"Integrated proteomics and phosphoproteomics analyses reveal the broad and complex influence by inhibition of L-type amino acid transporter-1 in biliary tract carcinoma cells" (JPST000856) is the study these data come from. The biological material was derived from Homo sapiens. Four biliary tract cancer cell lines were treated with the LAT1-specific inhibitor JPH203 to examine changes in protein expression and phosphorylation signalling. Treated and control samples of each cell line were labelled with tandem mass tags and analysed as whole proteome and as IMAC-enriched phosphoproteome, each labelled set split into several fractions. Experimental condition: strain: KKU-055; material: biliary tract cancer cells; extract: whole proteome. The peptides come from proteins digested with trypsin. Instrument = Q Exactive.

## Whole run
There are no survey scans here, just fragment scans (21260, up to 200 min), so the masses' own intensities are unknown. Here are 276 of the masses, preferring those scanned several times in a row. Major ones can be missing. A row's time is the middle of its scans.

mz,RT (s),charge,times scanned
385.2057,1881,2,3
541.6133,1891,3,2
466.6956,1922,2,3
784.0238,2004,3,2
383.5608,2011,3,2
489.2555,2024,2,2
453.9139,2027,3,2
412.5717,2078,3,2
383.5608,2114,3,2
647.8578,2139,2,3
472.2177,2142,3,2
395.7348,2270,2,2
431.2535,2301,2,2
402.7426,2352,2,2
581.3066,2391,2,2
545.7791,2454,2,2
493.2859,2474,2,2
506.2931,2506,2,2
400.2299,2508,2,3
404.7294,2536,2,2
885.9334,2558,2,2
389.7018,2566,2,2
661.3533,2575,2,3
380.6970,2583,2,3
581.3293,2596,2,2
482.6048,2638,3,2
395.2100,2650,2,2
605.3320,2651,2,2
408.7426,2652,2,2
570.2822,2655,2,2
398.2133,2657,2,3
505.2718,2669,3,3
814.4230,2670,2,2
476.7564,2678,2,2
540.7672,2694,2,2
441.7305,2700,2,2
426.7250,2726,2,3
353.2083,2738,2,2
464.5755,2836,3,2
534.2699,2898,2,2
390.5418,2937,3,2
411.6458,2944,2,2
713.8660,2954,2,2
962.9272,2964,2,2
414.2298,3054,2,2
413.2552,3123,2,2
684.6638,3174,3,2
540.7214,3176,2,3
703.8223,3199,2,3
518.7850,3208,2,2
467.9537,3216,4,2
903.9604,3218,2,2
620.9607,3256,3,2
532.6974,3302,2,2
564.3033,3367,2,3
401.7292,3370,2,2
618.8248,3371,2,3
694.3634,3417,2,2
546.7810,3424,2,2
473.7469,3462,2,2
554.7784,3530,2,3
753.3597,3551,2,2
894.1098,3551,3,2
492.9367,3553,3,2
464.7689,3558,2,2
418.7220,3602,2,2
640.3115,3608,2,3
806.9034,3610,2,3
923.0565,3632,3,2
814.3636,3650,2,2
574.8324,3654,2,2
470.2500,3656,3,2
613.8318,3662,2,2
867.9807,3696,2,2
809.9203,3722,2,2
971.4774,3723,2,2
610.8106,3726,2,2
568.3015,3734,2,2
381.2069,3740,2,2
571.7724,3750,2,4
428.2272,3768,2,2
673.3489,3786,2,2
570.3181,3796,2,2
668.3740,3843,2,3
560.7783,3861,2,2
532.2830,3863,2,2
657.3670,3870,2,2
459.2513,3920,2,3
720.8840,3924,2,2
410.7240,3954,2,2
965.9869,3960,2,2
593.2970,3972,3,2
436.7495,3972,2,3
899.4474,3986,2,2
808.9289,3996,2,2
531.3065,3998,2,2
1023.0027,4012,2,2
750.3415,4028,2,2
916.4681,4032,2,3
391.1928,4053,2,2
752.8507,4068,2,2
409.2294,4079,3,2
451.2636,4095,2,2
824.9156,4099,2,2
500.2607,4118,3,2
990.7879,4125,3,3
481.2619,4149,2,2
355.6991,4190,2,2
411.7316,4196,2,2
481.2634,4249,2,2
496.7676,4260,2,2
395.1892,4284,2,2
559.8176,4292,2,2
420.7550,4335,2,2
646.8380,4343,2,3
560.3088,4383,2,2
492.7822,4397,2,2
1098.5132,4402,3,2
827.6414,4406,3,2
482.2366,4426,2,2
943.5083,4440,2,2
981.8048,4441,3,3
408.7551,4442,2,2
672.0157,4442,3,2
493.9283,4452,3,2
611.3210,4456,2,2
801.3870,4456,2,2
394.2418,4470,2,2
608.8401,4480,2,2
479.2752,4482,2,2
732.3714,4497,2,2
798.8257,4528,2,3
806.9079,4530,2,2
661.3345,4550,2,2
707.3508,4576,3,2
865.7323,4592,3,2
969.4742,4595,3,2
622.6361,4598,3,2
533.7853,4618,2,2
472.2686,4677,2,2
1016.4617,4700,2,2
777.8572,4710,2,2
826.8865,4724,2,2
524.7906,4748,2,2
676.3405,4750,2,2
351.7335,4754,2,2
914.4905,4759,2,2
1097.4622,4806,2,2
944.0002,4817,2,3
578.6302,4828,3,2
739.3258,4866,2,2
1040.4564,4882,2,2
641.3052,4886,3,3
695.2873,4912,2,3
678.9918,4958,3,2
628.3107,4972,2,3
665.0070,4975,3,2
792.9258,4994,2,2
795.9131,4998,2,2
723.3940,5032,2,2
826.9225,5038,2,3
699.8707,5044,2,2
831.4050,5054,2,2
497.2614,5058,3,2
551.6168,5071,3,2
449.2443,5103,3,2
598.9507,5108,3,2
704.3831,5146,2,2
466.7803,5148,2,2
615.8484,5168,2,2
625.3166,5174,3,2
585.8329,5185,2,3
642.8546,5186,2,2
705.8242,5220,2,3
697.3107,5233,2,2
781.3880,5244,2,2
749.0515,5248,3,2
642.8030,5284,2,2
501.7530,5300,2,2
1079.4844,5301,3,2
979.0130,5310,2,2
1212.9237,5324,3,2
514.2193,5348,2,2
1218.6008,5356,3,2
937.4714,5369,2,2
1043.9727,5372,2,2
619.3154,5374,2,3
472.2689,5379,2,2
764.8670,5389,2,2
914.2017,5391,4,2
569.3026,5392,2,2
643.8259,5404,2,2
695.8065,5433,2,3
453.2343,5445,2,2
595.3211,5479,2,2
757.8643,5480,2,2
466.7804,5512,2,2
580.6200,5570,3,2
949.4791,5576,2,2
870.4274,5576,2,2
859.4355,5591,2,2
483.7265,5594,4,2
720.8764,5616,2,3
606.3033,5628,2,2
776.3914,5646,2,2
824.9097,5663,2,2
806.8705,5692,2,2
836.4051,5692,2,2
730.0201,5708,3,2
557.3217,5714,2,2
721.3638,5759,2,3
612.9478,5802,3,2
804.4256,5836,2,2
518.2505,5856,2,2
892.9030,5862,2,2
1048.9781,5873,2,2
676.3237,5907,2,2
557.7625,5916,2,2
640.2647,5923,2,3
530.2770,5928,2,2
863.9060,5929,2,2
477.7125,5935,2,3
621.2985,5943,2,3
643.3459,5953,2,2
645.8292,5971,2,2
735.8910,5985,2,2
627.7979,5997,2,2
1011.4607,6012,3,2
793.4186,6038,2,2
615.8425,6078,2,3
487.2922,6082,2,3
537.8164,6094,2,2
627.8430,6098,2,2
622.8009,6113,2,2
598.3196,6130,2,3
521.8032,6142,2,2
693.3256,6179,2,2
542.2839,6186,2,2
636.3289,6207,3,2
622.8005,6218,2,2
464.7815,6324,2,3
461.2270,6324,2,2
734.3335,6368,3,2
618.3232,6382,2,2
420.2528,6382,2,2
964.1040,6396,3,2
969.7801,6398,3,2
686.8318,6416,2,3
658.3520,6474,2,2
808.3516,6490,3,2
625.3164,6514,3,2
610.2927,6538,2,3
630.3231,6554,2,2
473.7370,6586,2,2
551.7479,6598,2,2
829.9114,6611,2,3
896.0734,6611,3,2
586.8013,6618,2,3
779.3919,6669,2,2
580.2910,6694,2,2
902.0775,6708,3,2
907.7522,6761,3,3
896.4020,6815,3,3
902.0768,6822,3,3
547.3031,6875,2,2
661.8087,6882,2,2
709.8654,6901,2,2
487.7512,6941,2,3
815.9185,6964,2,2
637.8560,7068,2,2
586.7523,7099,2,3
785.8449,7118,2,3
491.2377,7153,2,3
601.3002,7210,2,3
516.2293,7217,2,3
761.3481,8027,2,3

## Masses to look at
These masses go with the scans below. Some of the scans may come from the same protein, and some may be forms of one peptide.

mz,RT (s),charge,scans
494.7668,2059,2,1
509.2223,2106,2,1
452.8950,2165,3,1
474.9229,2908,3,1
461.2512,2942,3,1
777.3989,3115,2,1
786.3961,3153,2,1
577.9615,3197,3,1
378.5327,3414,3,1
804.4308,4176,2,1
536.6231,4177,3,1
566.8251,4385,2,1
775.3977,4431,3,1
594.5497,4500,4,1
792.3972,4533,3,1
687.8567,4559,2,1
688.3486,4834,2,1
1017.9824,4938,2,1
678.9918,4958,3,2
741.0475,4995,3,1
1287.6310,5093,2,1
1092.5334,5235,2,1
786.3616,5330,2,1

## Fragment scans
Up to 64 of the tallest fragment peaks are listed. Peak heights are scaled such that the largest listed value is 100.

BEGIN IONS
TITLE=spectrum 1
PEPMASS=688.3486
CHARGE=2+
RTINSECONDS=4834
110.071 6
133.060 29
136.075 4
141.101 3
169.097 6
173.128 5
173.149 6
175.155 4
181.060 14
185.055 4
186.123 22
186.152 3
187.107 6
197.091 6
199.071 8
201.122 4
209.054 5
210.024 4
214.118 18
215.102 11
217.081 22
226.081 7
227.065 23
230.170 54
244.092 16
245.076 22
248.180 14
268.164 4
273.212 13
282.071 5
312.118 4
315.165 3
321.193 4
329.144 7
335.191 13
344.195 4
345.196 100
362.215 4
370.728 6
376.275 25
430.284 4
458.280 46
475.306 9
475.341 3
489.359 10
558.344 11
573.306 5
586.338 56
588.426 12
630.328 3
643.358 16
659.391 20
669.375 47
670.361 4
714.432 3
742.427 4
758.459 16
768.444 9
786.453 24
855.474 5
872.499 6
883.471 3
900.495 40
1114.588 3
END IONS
Labelled peaks: 133.060 -> y1+ | 173.128 -> TV-CO internal | 186.123 -> VN-CO internal | 187.107 -> VD-CO internal | 201.122 -> TV internal | 214.118 -> VN internal | 215.102 -> VD internal | 230.170 -> cleaved tag | 244.092 -> y2-H2O+ | 245.076 -> y2-NH3+ | 315.165 -> TVN internal | 329.144 -> NVD internal | 345.196 -> b1+ | 430.284 -> a2+ | 458.280 -> b2+ | 558.344 -> a3+ | 586.338 -> b3+ | 669.375 -> b4-H2O+ | 670.361 -> b4-NH3+ | 758.459 -> a5+ | 768.444 -> b5-H2O+ | 786.453 -> b5+ | 872.499 -> a6+ | 883.471 -> b6-NH3+ | 900.495 -> b6+ | 1114.588 -> b8+
Candidates, best first:
#1 (tmt)-N(deam)LQTVNVDEN | 99%

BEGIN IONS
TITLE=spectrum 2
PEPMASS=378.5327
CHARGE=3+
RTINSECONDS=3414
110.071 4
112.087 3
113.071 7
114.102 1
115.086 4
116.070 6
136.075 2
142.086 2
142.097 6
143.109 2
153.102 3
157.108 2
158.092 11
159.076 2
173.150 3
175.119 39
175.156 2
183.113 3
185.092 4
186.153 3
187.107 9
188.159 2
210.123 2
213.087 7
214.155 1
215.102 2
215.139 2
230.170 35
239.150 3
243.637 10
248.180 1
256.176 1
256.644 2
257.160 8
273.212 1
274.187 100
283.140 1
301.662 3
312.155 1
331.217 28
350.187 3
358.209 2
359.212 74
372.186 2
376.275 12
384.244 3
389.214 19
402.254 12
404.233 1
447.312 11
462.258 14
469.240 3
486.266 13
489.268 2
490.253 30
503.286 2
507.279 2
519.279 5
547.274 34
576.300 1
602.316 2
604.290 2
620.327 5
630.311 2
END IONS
Labelled peaks: 112.087 -> imm(R-NH3) | 157.108 -> y1-H2O+ | 158.092 -> y1-NH3+ | 159.076 -> GT internal | 175.119 -> y1+ | 185.092 -> PD-CO internal | 187.107 -> DV-CO internal | 213.087 -> PD internal | 215.102 -> DV internal | 230.170 -> cleaved tag | 243.637 -> y4++ | 256.176 -> y2-H2O+ | 257.160 -> y2-NH3+ | 274.187 -> y2+ | 312.155 -> PDV internal | 331.217 -> a1+ | 359.212 -> b1+ | 372.186 -> y3-NH3+ | 389.214 -> y3+ | 462.258 -> a2+ | 469.240 -> y4-NH3+ | 486.266 -> y4+ | 490.253 -> b2+ | 519.279 -> a3+ | 547.274 -> b3+ | 630.311 -> b4-H2O+
Candidates, best first:
#1 (tmt)-EMGTPDVR | 99%

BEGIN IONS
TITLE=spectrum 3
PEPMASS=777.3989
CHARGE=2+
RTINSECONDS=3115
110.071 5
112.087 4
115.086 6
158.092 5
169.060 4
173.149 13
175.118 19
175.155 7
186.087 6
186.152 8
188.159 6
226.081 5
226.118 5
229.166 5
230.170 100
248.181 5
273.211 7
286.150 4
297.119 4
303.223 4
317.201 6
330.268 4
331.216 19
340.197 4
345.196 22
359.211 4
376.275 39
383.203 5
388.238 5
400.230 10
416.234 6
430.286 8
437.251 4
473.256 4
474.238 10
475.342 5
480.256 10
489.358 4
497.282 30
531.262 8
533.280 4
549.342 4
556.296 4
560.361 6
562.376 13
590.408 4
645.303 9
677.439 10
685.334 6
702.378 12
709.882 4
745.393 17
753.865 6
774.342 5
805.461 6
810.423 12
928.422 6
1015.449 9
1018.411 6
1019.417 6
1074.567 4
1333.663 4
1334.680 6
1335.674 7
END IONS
Labelled peaks: 230.170 -> cleaved tag | 317.201 -> a1+ | 345.196 -> b1+ | 376.275 -> y1+ | 388.238 -> a2+ | 416.234 -> b2+ | 473.256 -> b3+ | 475.342 -> y2+ | 556.296 -> b4-CH4SO+ | 562.376 -> y3+ | 685.334 -> b5-CH4SO+ | 745.393 -> precursor-CH4SO++ | 805.461 -> y5+ | 928.422 -> b7-CH4SO+ | 1015.449 -> b8-CH4SO+ | 1074.567 -> y8-CH4SO+
Candidates, best first:
#1 (tmt)-DAGM(ox)ENESVK(tmt) | 99%

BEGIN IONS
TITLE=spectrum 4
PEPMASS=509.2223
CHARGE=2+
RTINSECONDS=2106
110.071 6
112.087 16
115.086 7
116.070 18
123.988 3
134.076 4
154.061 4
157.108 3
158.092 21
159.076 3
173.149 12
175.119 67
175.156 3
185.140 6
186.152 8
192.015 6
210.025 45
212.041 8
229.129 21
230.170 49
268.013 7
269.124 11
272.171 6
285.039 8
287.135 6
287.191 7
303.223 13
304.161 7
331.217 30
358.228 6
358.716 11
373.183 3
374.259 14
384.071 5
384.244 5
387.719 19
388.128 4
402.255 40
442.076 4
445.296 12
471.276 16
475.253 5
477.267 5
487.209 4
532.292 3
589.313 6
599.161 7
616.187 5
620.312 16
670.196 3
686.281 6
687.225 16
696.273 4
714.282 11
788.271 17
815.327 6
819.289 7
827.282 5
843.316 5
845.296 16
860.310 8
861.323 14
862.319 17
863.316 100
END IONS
Labelled peaks: 112.087 -> imm(R-NH3) | 157.108 -> y1-H2O+ | 158.092 -> y1-NH3+ | 175.119 -> y1+ | 230.170 -> cleaved tag | 303.223 -> a1+ | 331.217 -> b1+ | 374.259 -> a2+ | 384.244 -> b2-H2O+ | 402.255 -> b2+ | 442.076 -> GC(cam)GS(ph) internal | 599.161 -> y5-NH3+ | 616.187 -> y5+ | 670.196 -> y6-NH3+ | 687.225 -> y6+ | 815.327 -> a6+ | 843.316 -> b6+
Candidates, best first:
#1 (tmt)-TAGC(cam)GS(ph)R | 90%

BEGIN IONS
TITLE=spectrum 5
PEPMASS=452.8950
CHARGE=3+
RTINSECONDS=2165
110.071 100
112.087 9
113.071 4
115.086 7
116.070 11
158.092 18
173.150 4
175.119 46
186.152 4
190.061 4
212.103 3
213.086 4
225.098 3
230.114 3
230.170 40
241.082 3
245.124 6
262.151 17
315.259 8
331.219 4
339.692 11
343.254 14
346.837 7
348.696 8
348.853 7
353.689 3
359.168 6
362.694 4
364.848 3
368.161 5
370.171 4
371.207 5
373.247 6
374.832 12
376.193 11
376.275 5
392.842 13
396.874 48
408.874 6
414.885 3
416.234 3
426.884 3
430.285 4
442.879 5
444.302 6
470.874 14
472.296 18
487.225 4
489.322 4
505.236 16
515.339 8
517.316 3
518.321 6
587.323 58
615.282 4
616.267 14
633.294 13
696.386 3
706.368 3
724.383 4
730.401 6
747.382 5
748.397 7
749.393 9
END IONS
Labelled peaks: 110.071 -> imm(H) | 112.087 -> imm(R-NH3) | 158.092 -> y1-NH3+ | 175.119 -> y1+ | 230.170 -> cleaved tag | 245.124 -> y2-NH3+ | 262.151 -> y2+ | 315.259 -> a1+ | 343.254 -> b1+ | 353.689 -> b4-H2O++ | 359.168 -> y3-NH3+ | 362.694 -> b4++ | 376.193 -> y3+ | 444.302 -> a2+ | 472.296 -> b2+ | 487.225 -> y4-H2O+ | 505.236 -> y4+ | 587.323 -> b3+ | 615.282 -> y5-H2O+ | 616.267 -> y5-NH3+ | 633.294 -> y5+ | 696.386 -> a4+ | 706.368 -> b4-H2O+ | 724.383 -> b4+
Candidates, best first:
#1 (tmt)-LEN(deam)HQENSR | 99%

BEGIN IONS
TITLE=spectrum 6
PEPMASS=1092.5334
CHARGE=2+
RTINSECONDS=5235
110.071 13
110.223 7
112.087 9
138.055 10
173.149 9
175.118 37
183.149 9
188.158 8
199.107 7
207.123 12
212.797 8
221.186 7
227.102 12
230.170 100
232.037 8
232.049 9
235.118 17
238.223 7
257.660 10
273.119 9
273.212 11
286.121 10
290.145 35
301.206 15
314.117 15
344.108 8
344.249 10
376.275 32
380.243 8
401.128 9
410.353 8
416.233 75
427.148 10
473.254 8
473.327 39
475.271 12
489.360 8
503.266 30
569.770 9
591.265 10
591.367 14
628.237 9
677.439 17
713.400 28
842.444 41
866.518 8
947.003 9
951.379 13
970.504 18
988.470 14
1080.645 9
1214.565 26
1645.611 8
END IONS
Labelled peaks: 112.087 -> imm(R-NH3) | 175.118 -> y1+ | 230.170 -> cleaved tag | 273.119 -> y2-NH3+ | 273.212 -> a1+ | 290.145 -> y2+ | 301.206 -> b1+ | 416.233 -> b2+ | 475.271 -> a3+ | 503.266 -> b3+ | 713.400 -> b5+ | 842.444 -> b6+ | 970.504 -> b7+ | 988.470 -> y9+ | 1214.565 -> y11+
Candidates, best first:
#1 (tmt)-ADSPLEQPEGSPLTQDDR | 99%

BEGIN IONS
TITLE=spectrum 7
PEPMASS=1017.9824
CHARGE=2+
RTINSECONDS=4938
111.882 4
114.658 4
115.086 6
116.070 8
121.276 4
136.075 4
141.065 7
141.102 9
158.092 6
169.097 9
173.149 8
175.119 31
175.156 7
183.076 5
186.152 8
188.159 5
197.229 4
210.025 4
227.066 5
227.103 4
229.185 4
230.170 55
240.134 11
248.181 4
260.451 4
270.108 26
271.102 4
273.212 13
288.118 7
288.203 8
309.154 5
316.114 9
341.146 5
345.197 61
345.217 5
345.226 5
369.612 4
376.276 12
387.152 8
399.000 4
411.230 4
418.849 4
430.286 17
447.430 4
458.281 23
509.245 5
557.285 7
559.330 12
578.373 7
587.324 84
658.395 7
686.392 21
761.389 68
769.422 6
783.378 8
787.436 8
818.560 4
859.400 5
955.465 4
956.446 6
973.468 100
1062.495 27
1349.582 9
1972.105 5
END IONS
Labelled peaks: 158.092 -> y1-NH3+ | 175.119 -> y1+ | 230.170 -> cleaved tag | 288.203 -> y2+ | 345.197 -> b1+ | 345.226 -> y3+ | 430.286 -> a2+ | 458.281 -> b2+ | 559.330 -> a3+ | 587.324 -> b3+ | 658.395 -> a4+ | 686.392 -> b4+ | 761.389 -> y8+ | 769.422 -> b5-H2O+ | 787.436 -> b5+ | 955.465 -> y10-H2O+ | 956.446 -> y10-NH3+ | 973.468 -> y10+ | 1062.495 -> b7+ | 1349.582 -> y13+
Candidates, best first:
#1 (tmt)-DLEVTC(cam)DPDSGGSQGLR | 99%

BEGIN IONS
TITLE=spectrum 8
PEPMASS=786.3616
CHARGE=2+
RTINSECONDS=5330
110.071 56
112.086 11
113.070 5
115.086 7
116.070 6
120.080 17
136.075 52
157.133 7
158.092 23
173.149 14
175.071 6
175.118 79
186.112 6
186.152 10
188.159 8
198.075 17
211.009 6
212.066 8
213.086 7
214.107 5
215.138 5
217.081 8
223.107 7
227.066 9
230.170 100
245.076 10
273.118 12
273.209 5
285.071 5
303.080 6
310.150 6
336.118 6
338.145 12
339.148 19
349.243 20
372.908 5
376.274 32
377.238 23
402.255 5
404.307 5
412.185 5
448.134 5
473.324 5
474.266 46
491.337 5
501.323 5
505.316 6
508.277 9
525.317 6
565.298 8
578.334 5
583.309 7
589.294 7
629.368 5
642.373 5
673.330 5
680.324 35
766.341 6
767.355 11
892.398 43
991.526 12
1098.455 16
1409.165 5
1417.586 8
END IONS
Labelled peaks: 112.086 -> imm(R-NH3) | 120.080 -> imm(F) | 158.092 -> y1-NH3+ | 175.118 -> y1+ | 230.170 -> cleaved tag | 273.118 -> y2-NH3+ | 349.243 -> a1+ | 377.238 -> b1+ | 474.266 -> y4+ | 508.277 -> b2+ | 565.298 -> b3+ | 589.294 -> y5+ | 680.324 -> b4+ | 767.355 -> b5+ | 892.398 -> y8+ | 1098.455 -> b8+
Candidates, best first:
#1 (tmt)-FMGN(deam)SSEDALDR | 99%

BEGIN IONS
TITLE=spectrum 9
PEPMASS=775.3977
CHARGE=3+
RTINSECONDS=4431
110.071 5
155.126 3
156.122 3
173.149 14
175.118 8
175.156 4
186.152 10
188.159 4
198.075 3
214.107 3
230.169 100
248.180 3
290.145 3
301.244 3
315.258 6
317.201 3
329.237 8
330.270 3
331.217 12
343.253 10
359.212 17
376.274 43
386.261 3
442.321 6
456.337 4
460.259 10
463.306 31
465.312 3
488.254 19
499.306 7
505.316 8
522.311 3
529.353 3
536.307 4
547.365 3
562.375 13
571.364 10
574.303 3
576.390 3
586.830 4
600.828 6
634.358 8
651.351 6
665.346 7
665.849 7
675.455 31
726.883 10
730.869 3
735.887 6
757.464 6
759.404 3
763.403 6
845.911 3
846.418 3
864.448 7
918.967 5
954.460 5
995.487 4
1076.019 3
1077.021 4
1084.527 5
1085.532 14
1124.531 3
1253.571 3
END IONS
Labelled peaks: 230.169 -> cleaved tag | 331.217 -> a1+ | 359.212 -> b1+ | 376.274 -> y1+ | 460.259 -> a2+ | 488.254 -> b2+ | 505.316 -> y2+ | 536.307 -> b5++ | 600.828 -> b6++ | 634.358 -> y3+ | 665.346 -> b7++ | 665.849 -> b7++ M+1 | 730.869 -> b8++ | 763.403 -> y4+ | 845.911 -> b10++ | 846.418 -> b10++ M+1 | 864.448 -> y5+ | 918.967 -> y11++ | 995.487 -> y6+ | 1124.531 -> y7+ | 1253.571 -> y8+
Candidates, best first:
#1 (tmt)-EEPK(tmt)EEEMTEEEK(tmt) | 99%

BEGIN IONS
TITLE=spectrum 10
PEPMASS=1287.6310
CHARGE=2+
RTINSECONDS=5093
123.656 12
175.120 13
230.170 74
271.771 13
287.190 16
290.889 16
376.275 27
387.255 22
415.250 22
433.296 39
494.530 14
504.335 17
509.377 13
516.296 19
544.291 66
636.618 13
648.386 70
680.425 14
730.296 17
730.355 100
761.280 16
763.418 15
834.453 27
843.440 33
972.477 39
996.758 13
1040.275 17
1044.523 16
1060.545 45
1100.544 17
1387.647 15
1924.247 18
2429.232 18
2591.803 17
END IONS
Labelled peaks: 230.170 -> cleaved tag | 287.190 -> b1+ | 376.275 -> y1+ | 387.255 -> a2+ | 415.250 -> b2+ | 433.296 -> y2+ | 504.335 -> y3+ | 516.296 -> a3+ | 544.291 -> b3+ | 648.386 -> y5+ | 730.355 -> b5+ | 763.418 -> y6+ | 834.453 -> y7+ | 843.440 -> b6+ | 972.477 -> b7+ | 1060.545 -> y9+ | 1100.544 -> b9+
Candidates, best first:
#1 (tmt)-GQEADLEAGGEEVPEAN(deam)GSAGK(tmt) | 99%

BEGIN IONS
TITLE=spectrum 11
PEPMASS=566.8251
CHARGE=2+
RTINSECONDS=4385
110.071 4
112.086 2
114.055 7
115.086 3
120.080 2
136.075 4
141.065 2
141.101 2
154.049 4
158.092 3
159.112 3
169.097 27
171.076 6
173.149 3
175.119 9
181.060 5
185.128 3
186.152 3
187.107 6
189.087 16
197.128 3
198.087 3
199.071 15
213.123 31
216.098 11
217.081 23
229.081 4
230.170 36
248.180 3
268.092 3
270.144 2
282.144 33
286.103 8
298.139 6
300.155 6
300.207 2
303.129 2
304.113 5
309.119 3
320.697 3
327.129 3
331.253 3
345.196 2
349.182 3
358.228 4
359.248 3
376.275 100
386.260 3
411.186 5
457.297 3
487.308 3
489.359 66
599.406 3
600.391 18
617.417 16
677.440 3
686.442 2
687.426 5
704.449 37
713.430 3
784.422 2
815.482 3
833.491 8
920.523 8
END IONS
Labelled peaks: 114.055 -> b1+ | 159.112 -> VS-CO internal | 169.097 -> VS-H2O internal | 185.128 -> a2+ | 187.107 -> VS internal | 189.087 -> SE-CO internal | 198.087 -> SQ-H2O internal | 199.071 -> SE-H2O internal | 213.123 -> b2+ | 216.098 -> SQ internal | 217.081 -> SE internal | 230.170 -> cleaved tag | 282.144 -> b3-H2O+ | 286.103 -> SES-H2O internal | 300.155 -> b3+ | 304.113 -> SES internal | 359.248 -> y1-NH3+ | 376.275 -> y1+ | 411.186 -> b4-H2O+ | 489.359 -> y2+ | 599.406 -> y3-H2O+ | 600.391 -> y3-NH3+ | 617.417 -> y3+ | 686.442 -> y4-H2O+ | 687.426 -> y4-NH3+ | 704.449 -> y4+ | 815.482 -> y5-H2O+ | 833.491 -> y5+ | 920.523 -> y6+
Candidates, best first:
#1 (ac)-AVSESQLK(tmt) | 99%

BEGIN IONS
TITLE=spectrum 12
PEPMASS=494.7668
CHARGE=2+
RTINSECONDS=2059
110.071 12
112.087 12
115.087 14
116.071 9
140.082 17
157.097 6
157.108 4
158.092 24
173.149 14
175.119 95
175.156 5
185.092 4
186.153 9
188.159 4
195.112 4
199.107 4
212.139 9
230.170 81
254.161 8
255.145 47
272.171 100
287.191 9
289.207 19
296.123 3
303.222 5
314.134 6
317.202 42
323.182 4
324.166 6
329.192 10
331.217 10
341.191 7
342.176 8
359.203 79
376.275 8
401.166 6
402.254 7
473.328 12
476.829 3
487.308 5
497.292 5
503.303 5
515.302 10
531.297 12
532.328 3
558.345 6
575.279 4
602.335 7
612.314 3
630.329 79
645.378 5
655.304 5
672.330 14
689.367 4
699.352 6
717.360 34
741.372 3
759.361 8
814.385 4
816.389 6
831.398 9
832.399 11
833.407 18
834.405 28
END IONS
Labelled peaks: 112.087 -> imm(R-NH3) | 157.097 -> SP-CO internal | 157.108 -> y1-H2O+ | 158.092 -> y1-NH3+ | 175.119 -> y1+ | 185.092 -> SP internal | 199.107 -> PT internal | 230.170 -> cleaved tag | 254.161 -> y2-H2O+ | 255.145 -> y2-NH3+ | 272.171 -> y2+ | 289.207 -> a1+ | 296.123 -> PTD-H2O internal | 314.134 -> PTD internal | 317.202 -> b1+ | 341.191 -> y3-H2O+ | 342.176 -> y3-NH3+ | 359.203 -> y3+ | 401.166 -> PTDS internal | 487.308 -> a3+ | 497.292 -> b3-H2O+ | 515.302 -> b3+ | 575.279 -> y5+ | 602.335 -> a4+ | 612.314 -> b4-H2O+ | 630.329 -> b4+ | 655.304 -> y6-NH3+ | 672.330 -> y6+ | 689.367 -> a5+ | 699.352 -> b5-H2O+ | 717.360 -> b5+
Candidates, best first:
#1 (tmt)-SPTDSPR | 98%

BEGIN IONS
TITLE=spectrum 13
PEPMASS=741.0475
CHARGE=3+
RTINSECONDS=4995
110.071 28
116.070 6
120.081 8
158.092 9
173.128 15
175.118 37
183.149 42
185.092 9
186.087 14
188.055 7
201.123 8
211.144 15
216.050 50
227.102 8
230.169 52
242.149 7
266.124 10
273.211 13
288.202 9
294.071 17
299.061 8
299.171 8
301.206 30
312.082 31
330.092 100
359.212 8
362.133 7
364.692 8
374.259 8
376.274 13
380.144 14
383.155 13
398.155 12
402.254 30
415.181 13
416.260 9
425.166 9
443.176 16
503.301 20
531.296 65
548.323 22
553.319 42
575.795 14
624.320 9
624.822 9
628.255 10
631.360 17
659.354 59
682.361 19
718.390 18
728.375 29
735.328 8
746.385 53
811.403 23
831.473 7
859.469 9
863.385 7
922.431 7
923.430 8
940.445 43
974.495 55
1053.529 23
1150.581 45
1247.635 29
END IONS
Labelled peaks: 110.071 -> imm(H) | 158.092 -> y1-NH3+ | 173.128 -> SL-CO internal | 175.118 -> y1+ | 183.149 -> PI-CO internal | 201.123 -> SL internal | 211.144 -> PI internal | 230.169 -> cleaved tag | 242.149 -> QL internal | 266.124 -> HQ internal | 273.211 -> a1+ | 288.202 -> y2+ | 301.206 -> b1+ | 374.259 -> a2+ | 402.254 -> b2+ | 416.260 -> y3+ | 503.301 -> a3+ | 531.296 -> b3+ | 553.319 -> y4+ | 575.795 -> y9++ | 624.320 -> y10++ | 624.822 -> y10++ M+1 | 631.360 -> a4+ | 659.354 -> b4+ | 682.361 -> y5+ | 718.390 -> a5+ | 728.375 -> b5-H2O+ | 735.328 -> PIEEEH internal | 746.385 -> b5+ | 811.403 -> y6+ | 831.473 -> a6+ | 859.469 -> b6+ | 922.431 -> y7-H2O+ | 923.430 -> y7-H2O+ M+1 | 940.445 -> y7+ | 974.495 -> b7+ | 1053.529 -> y8+ | 1150.581 -> y9+ | 1247.635 -> y10+
Candidates, best first:
#1 (tmt)-ATEQSLDPPIEEEHQLR | 99%

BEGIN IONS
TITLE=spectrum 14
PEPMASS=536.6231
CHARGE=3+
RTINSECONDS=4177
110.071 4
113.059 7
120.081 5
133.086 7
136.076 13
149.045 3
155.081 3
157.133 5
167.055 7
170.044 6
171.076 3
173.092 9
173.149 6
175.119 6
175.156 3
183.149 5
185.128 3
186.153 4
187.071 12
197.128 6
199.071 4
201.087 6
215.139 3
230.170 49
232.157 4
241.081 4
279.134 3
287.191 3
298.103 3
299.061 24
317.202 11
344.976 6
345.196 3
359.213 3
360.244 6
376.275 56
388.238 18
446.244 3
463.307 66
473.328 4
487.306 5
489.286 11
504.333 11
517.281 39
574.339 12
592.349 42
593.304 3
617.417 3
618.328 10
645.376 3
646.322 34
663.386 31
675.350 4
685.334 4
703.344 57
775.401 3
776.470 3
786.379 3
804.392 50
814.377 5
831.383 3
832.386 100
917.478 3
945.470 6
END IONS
Labelled peaks: 157.133 -> LA-CO internal | 173.092 -> AE-CO internal | 185.128 -> LA internal | 187.071 -> EG internal | 201.087 -> AE internal | 230.170 -> cleaved tag | 232.157 -> y2++ | 317.202 -> b1+ | 360.244 -> a2+ | 376.275 -> y1+ | 388.238 -> b2+ | 463.307 -> y2+ | 489.286 -> a3+ | 517.281 -> b3+ | 574.339 -> y3-H2O+ | 592.349 -> y3+ | 618.328 -> a4+ | 645.376 -> y4-H2O+ | 646.322 -> b4+ | 663.386 -> y4+ | 675.350 -> a5+ | 685.334 -> b5-H2O+ | 703.344 -> b5+ | 776.470 -> y5+ | 804.392 -> a6+ | 814.377 -> b6-H2O+ | 832.386 -> b6+ | 917.478 -> a7+ | 945.470 -> b7+
Candidates, best first:
#1 (tmt)-SAEEGELAESK(tmt) | 99%

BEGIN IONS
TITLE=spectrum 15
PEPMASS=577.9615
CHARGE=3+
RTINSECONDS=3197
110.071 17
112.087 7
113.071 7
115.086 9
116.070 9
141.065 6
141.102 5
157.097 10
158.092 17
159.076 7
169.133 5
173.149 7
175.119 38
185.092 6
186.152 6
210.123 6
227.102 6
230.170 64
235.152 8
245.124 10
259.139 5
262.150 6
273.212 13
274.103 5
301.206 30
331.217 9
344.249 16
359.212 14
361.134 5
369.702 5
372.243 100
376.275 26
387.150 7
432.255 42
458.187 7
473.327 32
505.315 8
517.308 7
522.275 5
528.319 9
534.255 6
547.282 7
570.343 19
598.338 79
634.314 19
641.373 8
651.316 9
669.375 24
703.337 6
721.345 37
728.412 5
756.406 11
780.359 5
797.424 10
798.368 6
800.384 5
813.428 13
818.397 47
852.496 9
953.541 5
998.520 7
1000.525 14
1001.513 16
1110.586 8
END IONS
Labelled peaks: 112.087 -> imm(R-NH3) | 141.065 -> AS-H2O internal | 157.097 -> PS-CO internal | 158.092 -> y1-NH3+ | 159.076 -> AS internal | 175.119 -> y1+ | 185.092 -> PS internal | 227.102 -> PE internal | 230.170 -> cleaved tag | 245.124 -> y2-NH3+ | 262.150 -> y2+ | 273.212 -> a1+ | 274.103 -> SDA internal | 301.206 -> b1+ | 344.249 -> a2+ | 361.134 -> SSDA internal | 372.243 -> b2+ | 387.150 -> PSSD internal | 432.255 -> y4+ | 458.187 -> PSSDA internal | 547.282 -> y5+ | 570.343 -> a4+ | 598.338 -> b4+ | 634.314 -> y6+ | 669.375 -> b5+ | 703.337 -> y7-H2O+ | 721.345 -> y7+ | 728.412 -> a6+ | 756.406 -> b6+ | 800.384 -> y8-H2O+ | 813.428 -> b7+ | 818.397 -> y8+
Candidates, best first:
#1 (tmt)-AAPEASGTPSSDAVSR | 99%

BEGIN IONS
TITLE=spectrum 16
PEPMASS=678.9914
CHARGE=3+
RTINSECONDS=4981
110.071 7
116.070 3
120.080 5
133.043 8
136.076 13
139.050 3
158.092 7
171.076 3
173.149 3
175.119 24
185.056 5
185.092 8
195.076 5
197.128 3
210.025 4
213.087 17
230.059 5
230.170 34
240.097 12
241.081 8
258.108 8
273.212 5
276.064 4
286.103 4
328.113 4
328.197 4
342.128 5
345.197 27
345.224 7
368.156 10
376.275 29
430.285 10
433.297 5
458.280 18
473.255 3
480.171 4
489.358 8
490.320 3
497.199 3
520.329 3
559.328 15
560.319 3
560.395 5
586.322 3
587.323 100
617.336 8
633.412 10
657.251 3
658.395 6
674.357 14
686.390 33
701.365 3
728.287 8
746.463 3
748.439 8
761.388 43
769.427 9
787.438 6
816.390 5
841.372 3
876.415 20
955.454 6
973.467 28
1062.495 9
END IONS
Same neutral mass as scan 7, at another charge. Shared peaks include scan 7's b3+, b4+, b5+, b7+, y1+, y3+, y8+ and y10+.
Labelled peaks: 133.043 -> imm(C(cam)) | 158.092 -> y1-NH3+ | 175.119 -> y1+ | 185.092 -> DP-CO internal | 213.087 -> DP internal | 230.170 -> cleaved tag | 276.064 -> C(cam)D internal | 328.113 -> DPD internal | 328.197 -> y3-NH3+ | 345.197 -> b1+ | 345.224 -> y3+ | 430.285 -> a2+ | 458.280 -> b2+ | 559.328 -> a3+ | 560.319 -> y5+ | 587.323 -> b3+ | 617.336 -> y6+ | 658.395 -> a4+ | 674.357 -> y7+ | 686.390 -> b4+ | 761.388 -> y8+ | 769.427 -> b5-H2O+ | 787.438 -> b5+ | 876.415 -> y9+ | 955.454 -> y10-H2O+ | 973.467 -> y10+ | 1062.495 -> b7+
Candidates, best first:
#1 (tmt)-DLEVTC(cam)DPDSGGSQGLR | 99%

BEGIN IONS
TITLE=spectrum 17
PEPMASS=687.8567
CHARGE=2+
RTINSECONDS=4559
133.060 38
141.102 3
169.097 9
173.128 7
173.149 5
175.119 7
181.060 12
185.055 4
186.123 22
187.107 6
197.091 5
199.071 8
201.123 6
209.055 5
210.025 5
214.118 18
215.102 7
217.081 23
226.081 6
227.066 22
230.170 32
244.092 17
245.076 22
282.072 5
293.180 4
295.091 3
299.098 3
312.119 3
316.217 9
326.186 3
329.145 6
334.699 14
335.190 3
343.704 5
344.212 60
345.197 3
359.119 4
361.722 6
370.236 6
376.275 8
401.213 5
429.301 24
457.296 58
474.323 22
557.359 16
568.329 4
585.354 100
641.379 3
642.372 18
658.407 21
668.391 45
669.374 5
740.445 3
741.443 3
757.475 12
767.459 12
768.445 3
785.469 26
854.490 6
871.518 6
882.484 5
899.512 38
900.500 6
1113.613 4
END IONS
Against scan 1, this peptide measures about 0.98 Da lighter. Recurring here: scan 1's y1+. Shifted by that mass: scan 1's b1+ to 344.212, b2+ to 457.296, b3+ to 585.354, b5+ to 785.469, b6+ to 899.512.
Labelled peaks: 133.060 -> y1+ | 173.128 -> TV-CO internal | 186.123 -> VN-CO internal | 187.107 -> VD-CO internal | 201.123 -> TV internal | 214.118 -> VN internal | 215.102 -> VD internal | 230.170 -> cleaved tag | 244.092 -> y2-H2O+ | 245.076 -> y2-NH3+ | 316.217 -> a1+ | 329.145 -> NVD internal | 344.212 -> b1+ | 359.119 -> y3-H2O+ | 429.301 -> a2+ | 457.296 -> b2+ | 557.359 -> a3+ | 568.329 -> b3-NH3+ | 585.354 -> b3+ | 668.391 -> b4-H2O+ | 669.374 -> b4-NH3+ | 757.475 -> a5+ | 767.459 -> b5-H2O+ | 768.445 -> b5-NH3+ | 785.469 -> b5+ | 871.518 -> a6+ | 882.484 -> b6-NH3+ | 899.512 -> b6+ | 1113.613 -> b8+
Candidates, best first:
#1 (tmt)-NLQTVNVDEN | 99%

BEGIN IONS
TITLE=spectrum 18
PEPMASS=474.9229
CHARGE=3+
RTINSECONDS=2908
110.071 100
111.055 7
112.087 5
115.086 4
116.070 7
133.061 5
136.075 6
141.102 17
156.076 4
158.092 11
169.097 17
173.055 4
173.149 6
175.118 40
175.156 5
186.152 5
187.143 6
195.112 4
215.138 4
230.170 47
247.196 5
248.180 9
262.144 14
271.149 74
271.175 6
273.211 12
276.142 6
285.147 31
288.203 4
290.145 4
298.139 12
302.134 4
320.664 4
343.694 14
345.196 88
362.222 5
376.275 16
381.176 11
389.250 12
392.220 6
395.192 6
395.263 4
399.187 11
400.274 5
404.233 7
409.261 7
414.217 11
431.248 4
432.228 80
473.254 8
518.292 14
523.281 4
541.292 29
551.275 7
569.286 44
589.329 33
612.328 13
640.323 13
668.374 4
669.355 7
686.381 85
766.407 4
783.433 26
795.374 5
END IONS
Labelled peaks: 110.071 -> imm(H) | 112.087 -> imm(R-NH3) | 141.102 -> AP-CO internal | 158.092 -> y1-NH3+ | 169.097 -> AP internal | 175.118 -> y1+ | 187.143 -> TI-CO internal | 195.112 -> PP internal | 215.138 -> TI internal | 230.170 -> cleaved tag | 271.175 -> y2-NH3+ | 276.142 -> b3-H2O++ | 285.147 -> b3++ | 288.203 -> y2+ | 298.139 -> PAE internal | 302.134 -> AET internal | 320.664 -> b4++ | 343.694 -> y6++ | 345.196 -> b1+ | 389.250 -> y3+ | 392.220 -> y7++ | 395.192 -> PPAE internal | 399.187 -> PAET internal | 404.233 -> a2+ | 414.217 -> b2-H2O+ | 432.228 -> b2+ | 518.292 -> y4+ | 541.292 -> a3+ | 551.275 -> b3-H2O+ | 569.286 -> b3+ | 589.329 -> y5+ | 612.328 -> a4+ | 640.323 -> b4+ | 668.374 -> y6-H2O+ | 669.355 -> y6-NH3+ | 686.381 -> y6+ | 766.407 -> y7-NH3+ | 783.433 -> y7+
Candidates, best first:
#1 (tmt)-N(deam)SHAPPAETIR | 99%

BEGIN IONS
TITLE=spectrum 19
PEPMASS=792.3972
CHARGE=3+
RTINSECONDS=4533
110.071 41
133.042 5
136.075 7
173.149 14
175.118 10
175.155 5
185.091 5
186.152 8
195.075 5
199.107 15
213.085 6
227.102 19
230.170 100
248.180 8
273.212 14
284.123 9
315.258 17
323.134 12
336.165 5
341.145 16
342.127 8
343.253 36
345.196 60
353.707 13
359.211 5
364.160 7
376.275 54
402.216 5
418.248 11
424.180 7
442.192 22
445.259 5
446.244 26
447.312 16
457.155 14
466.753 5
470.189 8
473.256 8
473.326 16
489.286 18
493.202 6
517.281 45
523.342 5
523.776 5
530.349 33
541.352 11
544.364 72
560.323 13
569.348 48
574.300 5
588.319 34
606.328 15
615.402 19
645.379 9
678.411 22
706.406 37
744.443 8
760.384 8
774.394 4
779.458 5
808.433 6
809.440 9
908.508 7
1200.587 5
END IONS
Labelled peaks: 110.071 -> imm(H) | 230.170 -> cleaved tag | 284.123 -> PEG internal | 315.258 -> a1+ | 341.145 -> PEGG internal | 342.127 -> PED internal | 343.253 -> b1+ | 353.707 -> b4++ | 364.160 -> PEH internal | 376.275 -> y1+ | 447.312 -> y2+ | 457.155 -> PEDD internal | 466.753 -> b6++ | 470.189 -> PEGGE internal | 493.202 -> EHPE internal | 523.776 -> b8++ | 541.352 -> a3+ | 544.364 -> y3+ | 569.348 -> b3+ | 615.402 -> y4+ | 678.411 -> a4+ | 706.406 -> b4+ | 744.443 -> y5+ | 1200.587 -> y9+
Candidates, best first:
#1 (tmt)-LPEHPEGGEPEDDEAPAK(tmt) | 99%

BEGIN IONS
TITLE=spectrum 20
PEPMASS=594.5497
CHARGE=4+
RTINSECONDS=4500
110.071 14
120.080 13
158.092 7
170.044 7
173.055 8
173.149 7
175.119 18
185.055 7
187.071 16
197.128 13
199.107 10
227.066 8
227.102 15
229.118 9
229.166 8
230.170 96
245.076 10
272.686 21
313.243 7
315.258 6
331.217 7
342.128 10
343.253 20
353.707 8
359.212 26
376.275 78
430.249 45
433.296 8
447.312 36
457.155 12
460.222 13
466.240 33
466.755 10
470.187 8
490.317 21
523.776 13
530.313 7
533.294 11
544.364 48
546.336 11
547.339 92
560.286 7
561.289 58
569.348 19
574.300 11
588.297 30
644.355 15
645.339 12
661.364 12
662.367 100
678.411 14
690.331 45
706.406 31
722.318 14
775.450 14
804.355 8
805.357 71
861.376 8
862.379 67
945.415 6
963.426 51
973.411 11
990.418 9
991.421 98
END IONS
Same neutral mass as scan 19, in a different charge state. The peaks in common include scan 19's b3+, b4+, b4++, b6++, b8++, y1+, y2+ and y3+.
Labelled peaks: 110.071 -> imm(H) | 230.170 -> cleaved tag | 272.686 -> y3++ | 315.258 -> a1+ | 342.128 -> PED internal | 343.253 -> b1+ | 353.707 -> b4++ | 376.275 -> y1+ | 447.312 -> y2+ | 457.155 -> PEDD internal | 466.755 -> b6++ | 470.187 -> PEGGE internal | 523.776 -> b8++ | 544.364 -> y3+ | 569.348 -> b3+ | 588.297 -> b9++ | 678.411 -> a4+ | 706.406 -> b4+
Candidates, best first:
#1 (tmt)-LPEHPEGGEPEDDEAPAK(tmt) | 99%

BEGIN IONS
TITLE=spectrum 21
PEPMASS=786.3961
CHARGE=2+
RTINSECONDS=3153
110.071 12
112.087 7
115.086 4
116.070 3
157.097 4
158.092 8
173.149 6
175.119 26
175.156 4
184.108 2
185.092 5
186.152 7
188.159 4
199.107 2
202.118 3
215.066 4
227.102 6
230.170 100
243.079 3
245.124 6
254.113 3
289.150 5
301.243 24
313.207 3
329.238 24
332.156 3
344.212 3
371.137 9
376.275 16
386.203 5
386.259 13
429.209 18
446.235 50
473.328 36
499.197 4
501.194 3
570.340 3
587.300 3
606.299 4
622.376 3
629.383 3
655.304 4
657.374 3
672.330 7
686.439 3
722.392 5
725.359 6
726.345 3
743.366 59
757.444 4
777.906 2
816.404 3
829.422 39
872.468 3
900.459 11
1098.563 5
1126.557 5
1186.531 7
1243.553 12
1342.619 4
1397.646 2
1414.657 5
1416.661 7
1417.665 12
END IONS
Labelled peaks: 112.087 -> imm(R-NH3) | 157.097 -> PS-CO internal | 158.092 -> y1-NH3+ | 175.119 -> y1+ | 185.092 -> PS internal | 199.107 -> PE-CO internal | 227.102 -> PE internal | 230.170 -> cleaved tag | 245.124 -> y2-NH3+ | 301.243 -> a1+ | 329.238 -> b1+ | 332.156 -> y3-NH3+ | 386.259 -> b2+ | 429.209 -> y4-NH3+ | 446.235 -> y4+ | 570.340 -> b4+ | 629.383 -> a5+ | 655.304 -> y6-NH3+ | 657.374 -> b5+ | 672.330 -> y6+ | 725.359 -> y7-H2O+ | 726.345 -> y7-NH3+ | 743.366 -> y7+ | 829.422 -> b7+ | 872.468 -> a8+ | 900.459 -> b8+ | 1098.563 -> a10+ | 1126.557 -> b10+ | 1186.531 -> y12+ | 1243.553 -> y13+
Candidates, best first:
#1 (tmt)-VGPSSGDAPEPSSR | 99%

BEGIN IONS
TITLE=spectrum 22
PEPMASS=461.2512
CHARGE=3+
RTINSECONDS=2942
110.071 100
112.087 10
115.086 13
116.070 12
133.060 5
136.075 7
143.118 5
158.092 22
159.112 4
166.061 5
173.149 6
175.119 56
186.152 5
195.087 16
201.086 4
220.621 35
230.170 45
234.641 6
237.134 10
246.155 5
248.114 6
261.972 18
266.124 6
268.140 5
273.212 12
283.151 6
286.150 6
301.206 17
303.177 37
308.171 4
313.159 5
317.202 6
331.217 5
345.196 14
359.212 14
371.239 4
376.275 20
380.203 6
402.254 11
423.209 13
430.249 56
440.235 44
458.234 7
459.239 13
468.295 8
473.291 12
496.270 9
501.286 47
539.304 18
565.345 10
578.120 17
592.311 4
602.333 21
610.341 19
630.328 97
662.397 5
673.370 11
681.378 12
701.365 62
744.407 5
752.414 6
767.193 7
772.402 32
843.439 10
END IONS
Labelled peaks: 110.071 -> imm(H) | 112.087 -> imm(R-NH3) | 158.092 -> y1-NH3+ | 175.119 -> y1+ | 195.087 -> HG internal | 201.086 -> EA internal | 220.621 -> y4++ | 230.170 -> cleaved tag | 237.134 -> VH internal | 246.155 -> y2+ | 266.124 -> HGA internal | 273.212 -> a1+ | 286.150 -> y3-NH3+ | 301.206 -> b1+ | 303.177 -> y3+ | 308.171 -> AVH internal | 402.254 -> a2+ | 423.209 -> y4-NH3+ | 430.249 -> b2+ | 440.235 -> y4+ | 473.291 -> a3+ | 501.286 -> b3+ | 539.304 -> y5+ | 602.333 -> a4+ | 610.341 -> y6+ | 630.328 -> b4+ | 673.370 -> a5+ | 681.378 -> y7+ | 701.365 -> b5+ | 744.407 -> a6+ | 752.414 -> y8+ | 772.402 -> b6+ | 843.439 -> b7+
Candidates, best first:
#1 (tmt)-AEAEAAAVHGAR | 99%

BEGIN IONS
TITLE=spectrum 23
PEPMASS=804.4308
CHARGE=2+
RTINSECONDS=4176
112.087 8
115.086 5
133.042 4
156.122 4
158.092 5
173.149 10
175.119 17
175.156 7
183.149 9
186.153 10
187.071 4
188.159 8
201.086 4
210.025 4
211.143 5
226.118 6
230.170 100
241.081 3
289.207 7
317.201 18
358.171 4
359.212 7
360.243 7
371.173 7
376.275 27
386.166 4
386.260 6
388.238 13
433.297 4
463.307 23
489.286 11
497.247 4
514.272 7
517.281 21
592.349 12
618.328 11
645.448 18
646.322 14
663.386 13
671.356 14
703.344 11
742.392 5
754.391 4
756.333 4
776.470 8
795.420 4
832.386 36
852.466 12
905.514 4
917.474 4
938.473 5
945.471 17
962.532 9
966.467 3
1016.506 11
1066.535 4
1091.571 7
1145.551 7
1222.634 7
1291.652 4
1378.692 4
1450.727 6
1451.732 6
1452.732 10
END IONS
Same neutral mass as scan 14, at another charge and at about the same time. Recurring here: that scan's b5+, b6+, b7+, y1+, y2+, y3+, y4+ and y5+.
Labelled peaks: 187.071 -> EG internal | 201.086 -> AE internal | 230.170 -> cleaved tag | 289.207 -> a1+ | 317.201 -> b1+ | 360.243 -> a2+ | 376.275 -> y1+ | 388.238 -> b2+ | 463.307 -> y2+ | 489.286 -> a3+ | 517.281 -> b3+ | 592.349 -> y3+ | 618.328 -> a4+ | 646.322 -> b4+ | 663.386 -> y4+ | 703.344 -> b5+ | 776.470 -> y5+ | 795.420 -> precursor-H2O++ | 832.386 -> b6+ | 905.514 -> y6+ | 917.474 -> a7+ | 945.471 -> b7+ | 962.532 -> y7+ | 1016.506 -> b8+ | 1091.571 -> y8+ | 1145.551 -> b9+ | 1291.652 -> y10+
Candidates, best first:
#1 (tmt)-SAEEGELAESK(tmt) | 99%

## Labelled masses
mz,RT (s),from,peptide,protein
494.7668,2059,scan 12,(tmt)-SPTDSPR,CENPF (or a close relative)
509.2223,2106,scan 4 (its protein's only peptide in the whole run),(tmt)-TAGC(cam)GS(ph)R,SLX4 (rests on one peptide)
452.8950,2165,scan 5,(tmt)-LEN(deam)HQENSR,LYAR
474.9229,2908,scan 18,(tmt)-N(deam)SHAPPAETIR,LUZP1
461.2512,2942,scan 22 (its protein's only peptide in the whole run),(tmt)-AEAEAAAVHGAR,RBM26 (rests on one peptide)
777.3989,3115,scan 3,(tmt)-DAGM(ox)ENESVK(tmt),LUZP1
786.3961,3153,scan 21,(tmt)-VGPSSGDAPEPSSR,LUZP1
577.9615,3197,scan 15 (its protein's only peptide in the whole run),(tmt)-AAPEASGTPSSDAVSR,CORO1A (rests on one peptide)
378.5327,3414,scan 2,(tmt)-EMGTPDVR,RPL31
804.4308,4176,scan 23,(tmt)-SAEEGELAESK(tmt),TNKS1BP1
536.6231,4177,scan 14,(tmt)-SAEEGELAESK(tmt),TNKS1BP1
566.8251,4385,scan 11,(ac)-AVSESQLK(tmt),TSG101
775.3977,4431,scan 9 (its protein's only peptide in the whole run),(tmt)-EEPK(tmt)EEEMTEEEK(tmt),TCERG1 (rests on one peptide)
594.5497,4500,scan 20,(tmt)-LPEHPEGGEPEDDEAPAK(tmt),LYAR
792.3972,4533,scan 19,(tmt)-LPEHPEGGEPEDDEAPAK(tmt),LYAR
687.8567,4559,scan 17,(tmt)-NLQTVNVDEN,RPL31
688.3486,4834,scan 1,(tmt)-N(deam)LQTVNVDEN,RPL31
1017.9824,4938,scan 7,(tmt)-DLEVTC(cam)DPDSGGSQGLR,TNKS1BP1
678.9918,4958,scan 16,(tmt)-DLEVTC(cam)DPDSGGSQGLR,TNKS1BP1
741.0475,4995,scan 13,(tmt)-ATEQSLDPPIEEEHQLR,CENPF
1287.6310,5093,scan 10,(tmt)-GQEADLEAGGEEVPEAN(deam)GSAGK(tmt),LYAR
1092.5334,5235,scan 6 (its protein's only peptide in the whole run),(tmt)-ADSPLEQPEGSPLTQDDR,CSF1 (rests on one peptide)
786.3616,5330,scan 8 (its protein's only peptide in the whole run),(tmt)-FMGN(deam)SSEDALDR,SLC9A6 (rests on one peptide)

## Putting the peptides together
- Scans 1, 2 and 17: 2 peptides of Large ribosomal subunit protein eL31 (RPL31, P62899). These scans cover residues 56-63 and 116-125 of its 125 residues.
- Scans 3, 18 and 21: 3 peptides of Leucine zipper protein 1 (LUZP1, Q86V48). These scans cover residues 710-719, 890-900 and 978-991 of its 1076 residues.
- Scans 5, 10, 19 and 20: 3 peptides of Cell growth-regulating nucleolar protein (LYAR, Q9NX58). These scans cover residues 208-216, 226-247 and 289-306 of its 379 residues.
- Scans 7, 14, 16 and 23: 2 peptides of 182 kDa tankyrase-1-binding protein (TNKS1BP1, Q9C0C2). These scans cover residues 1319-1335 and 1666-1676 of its 1729 residues.
- Scans 12 and 13: 2 peptides of Centromere protein F (CENPF, P49454). These scans cover residues 2284-2300 and 3079-3085 of its 3114 residues. 1 of the peptides could also come from a close relative.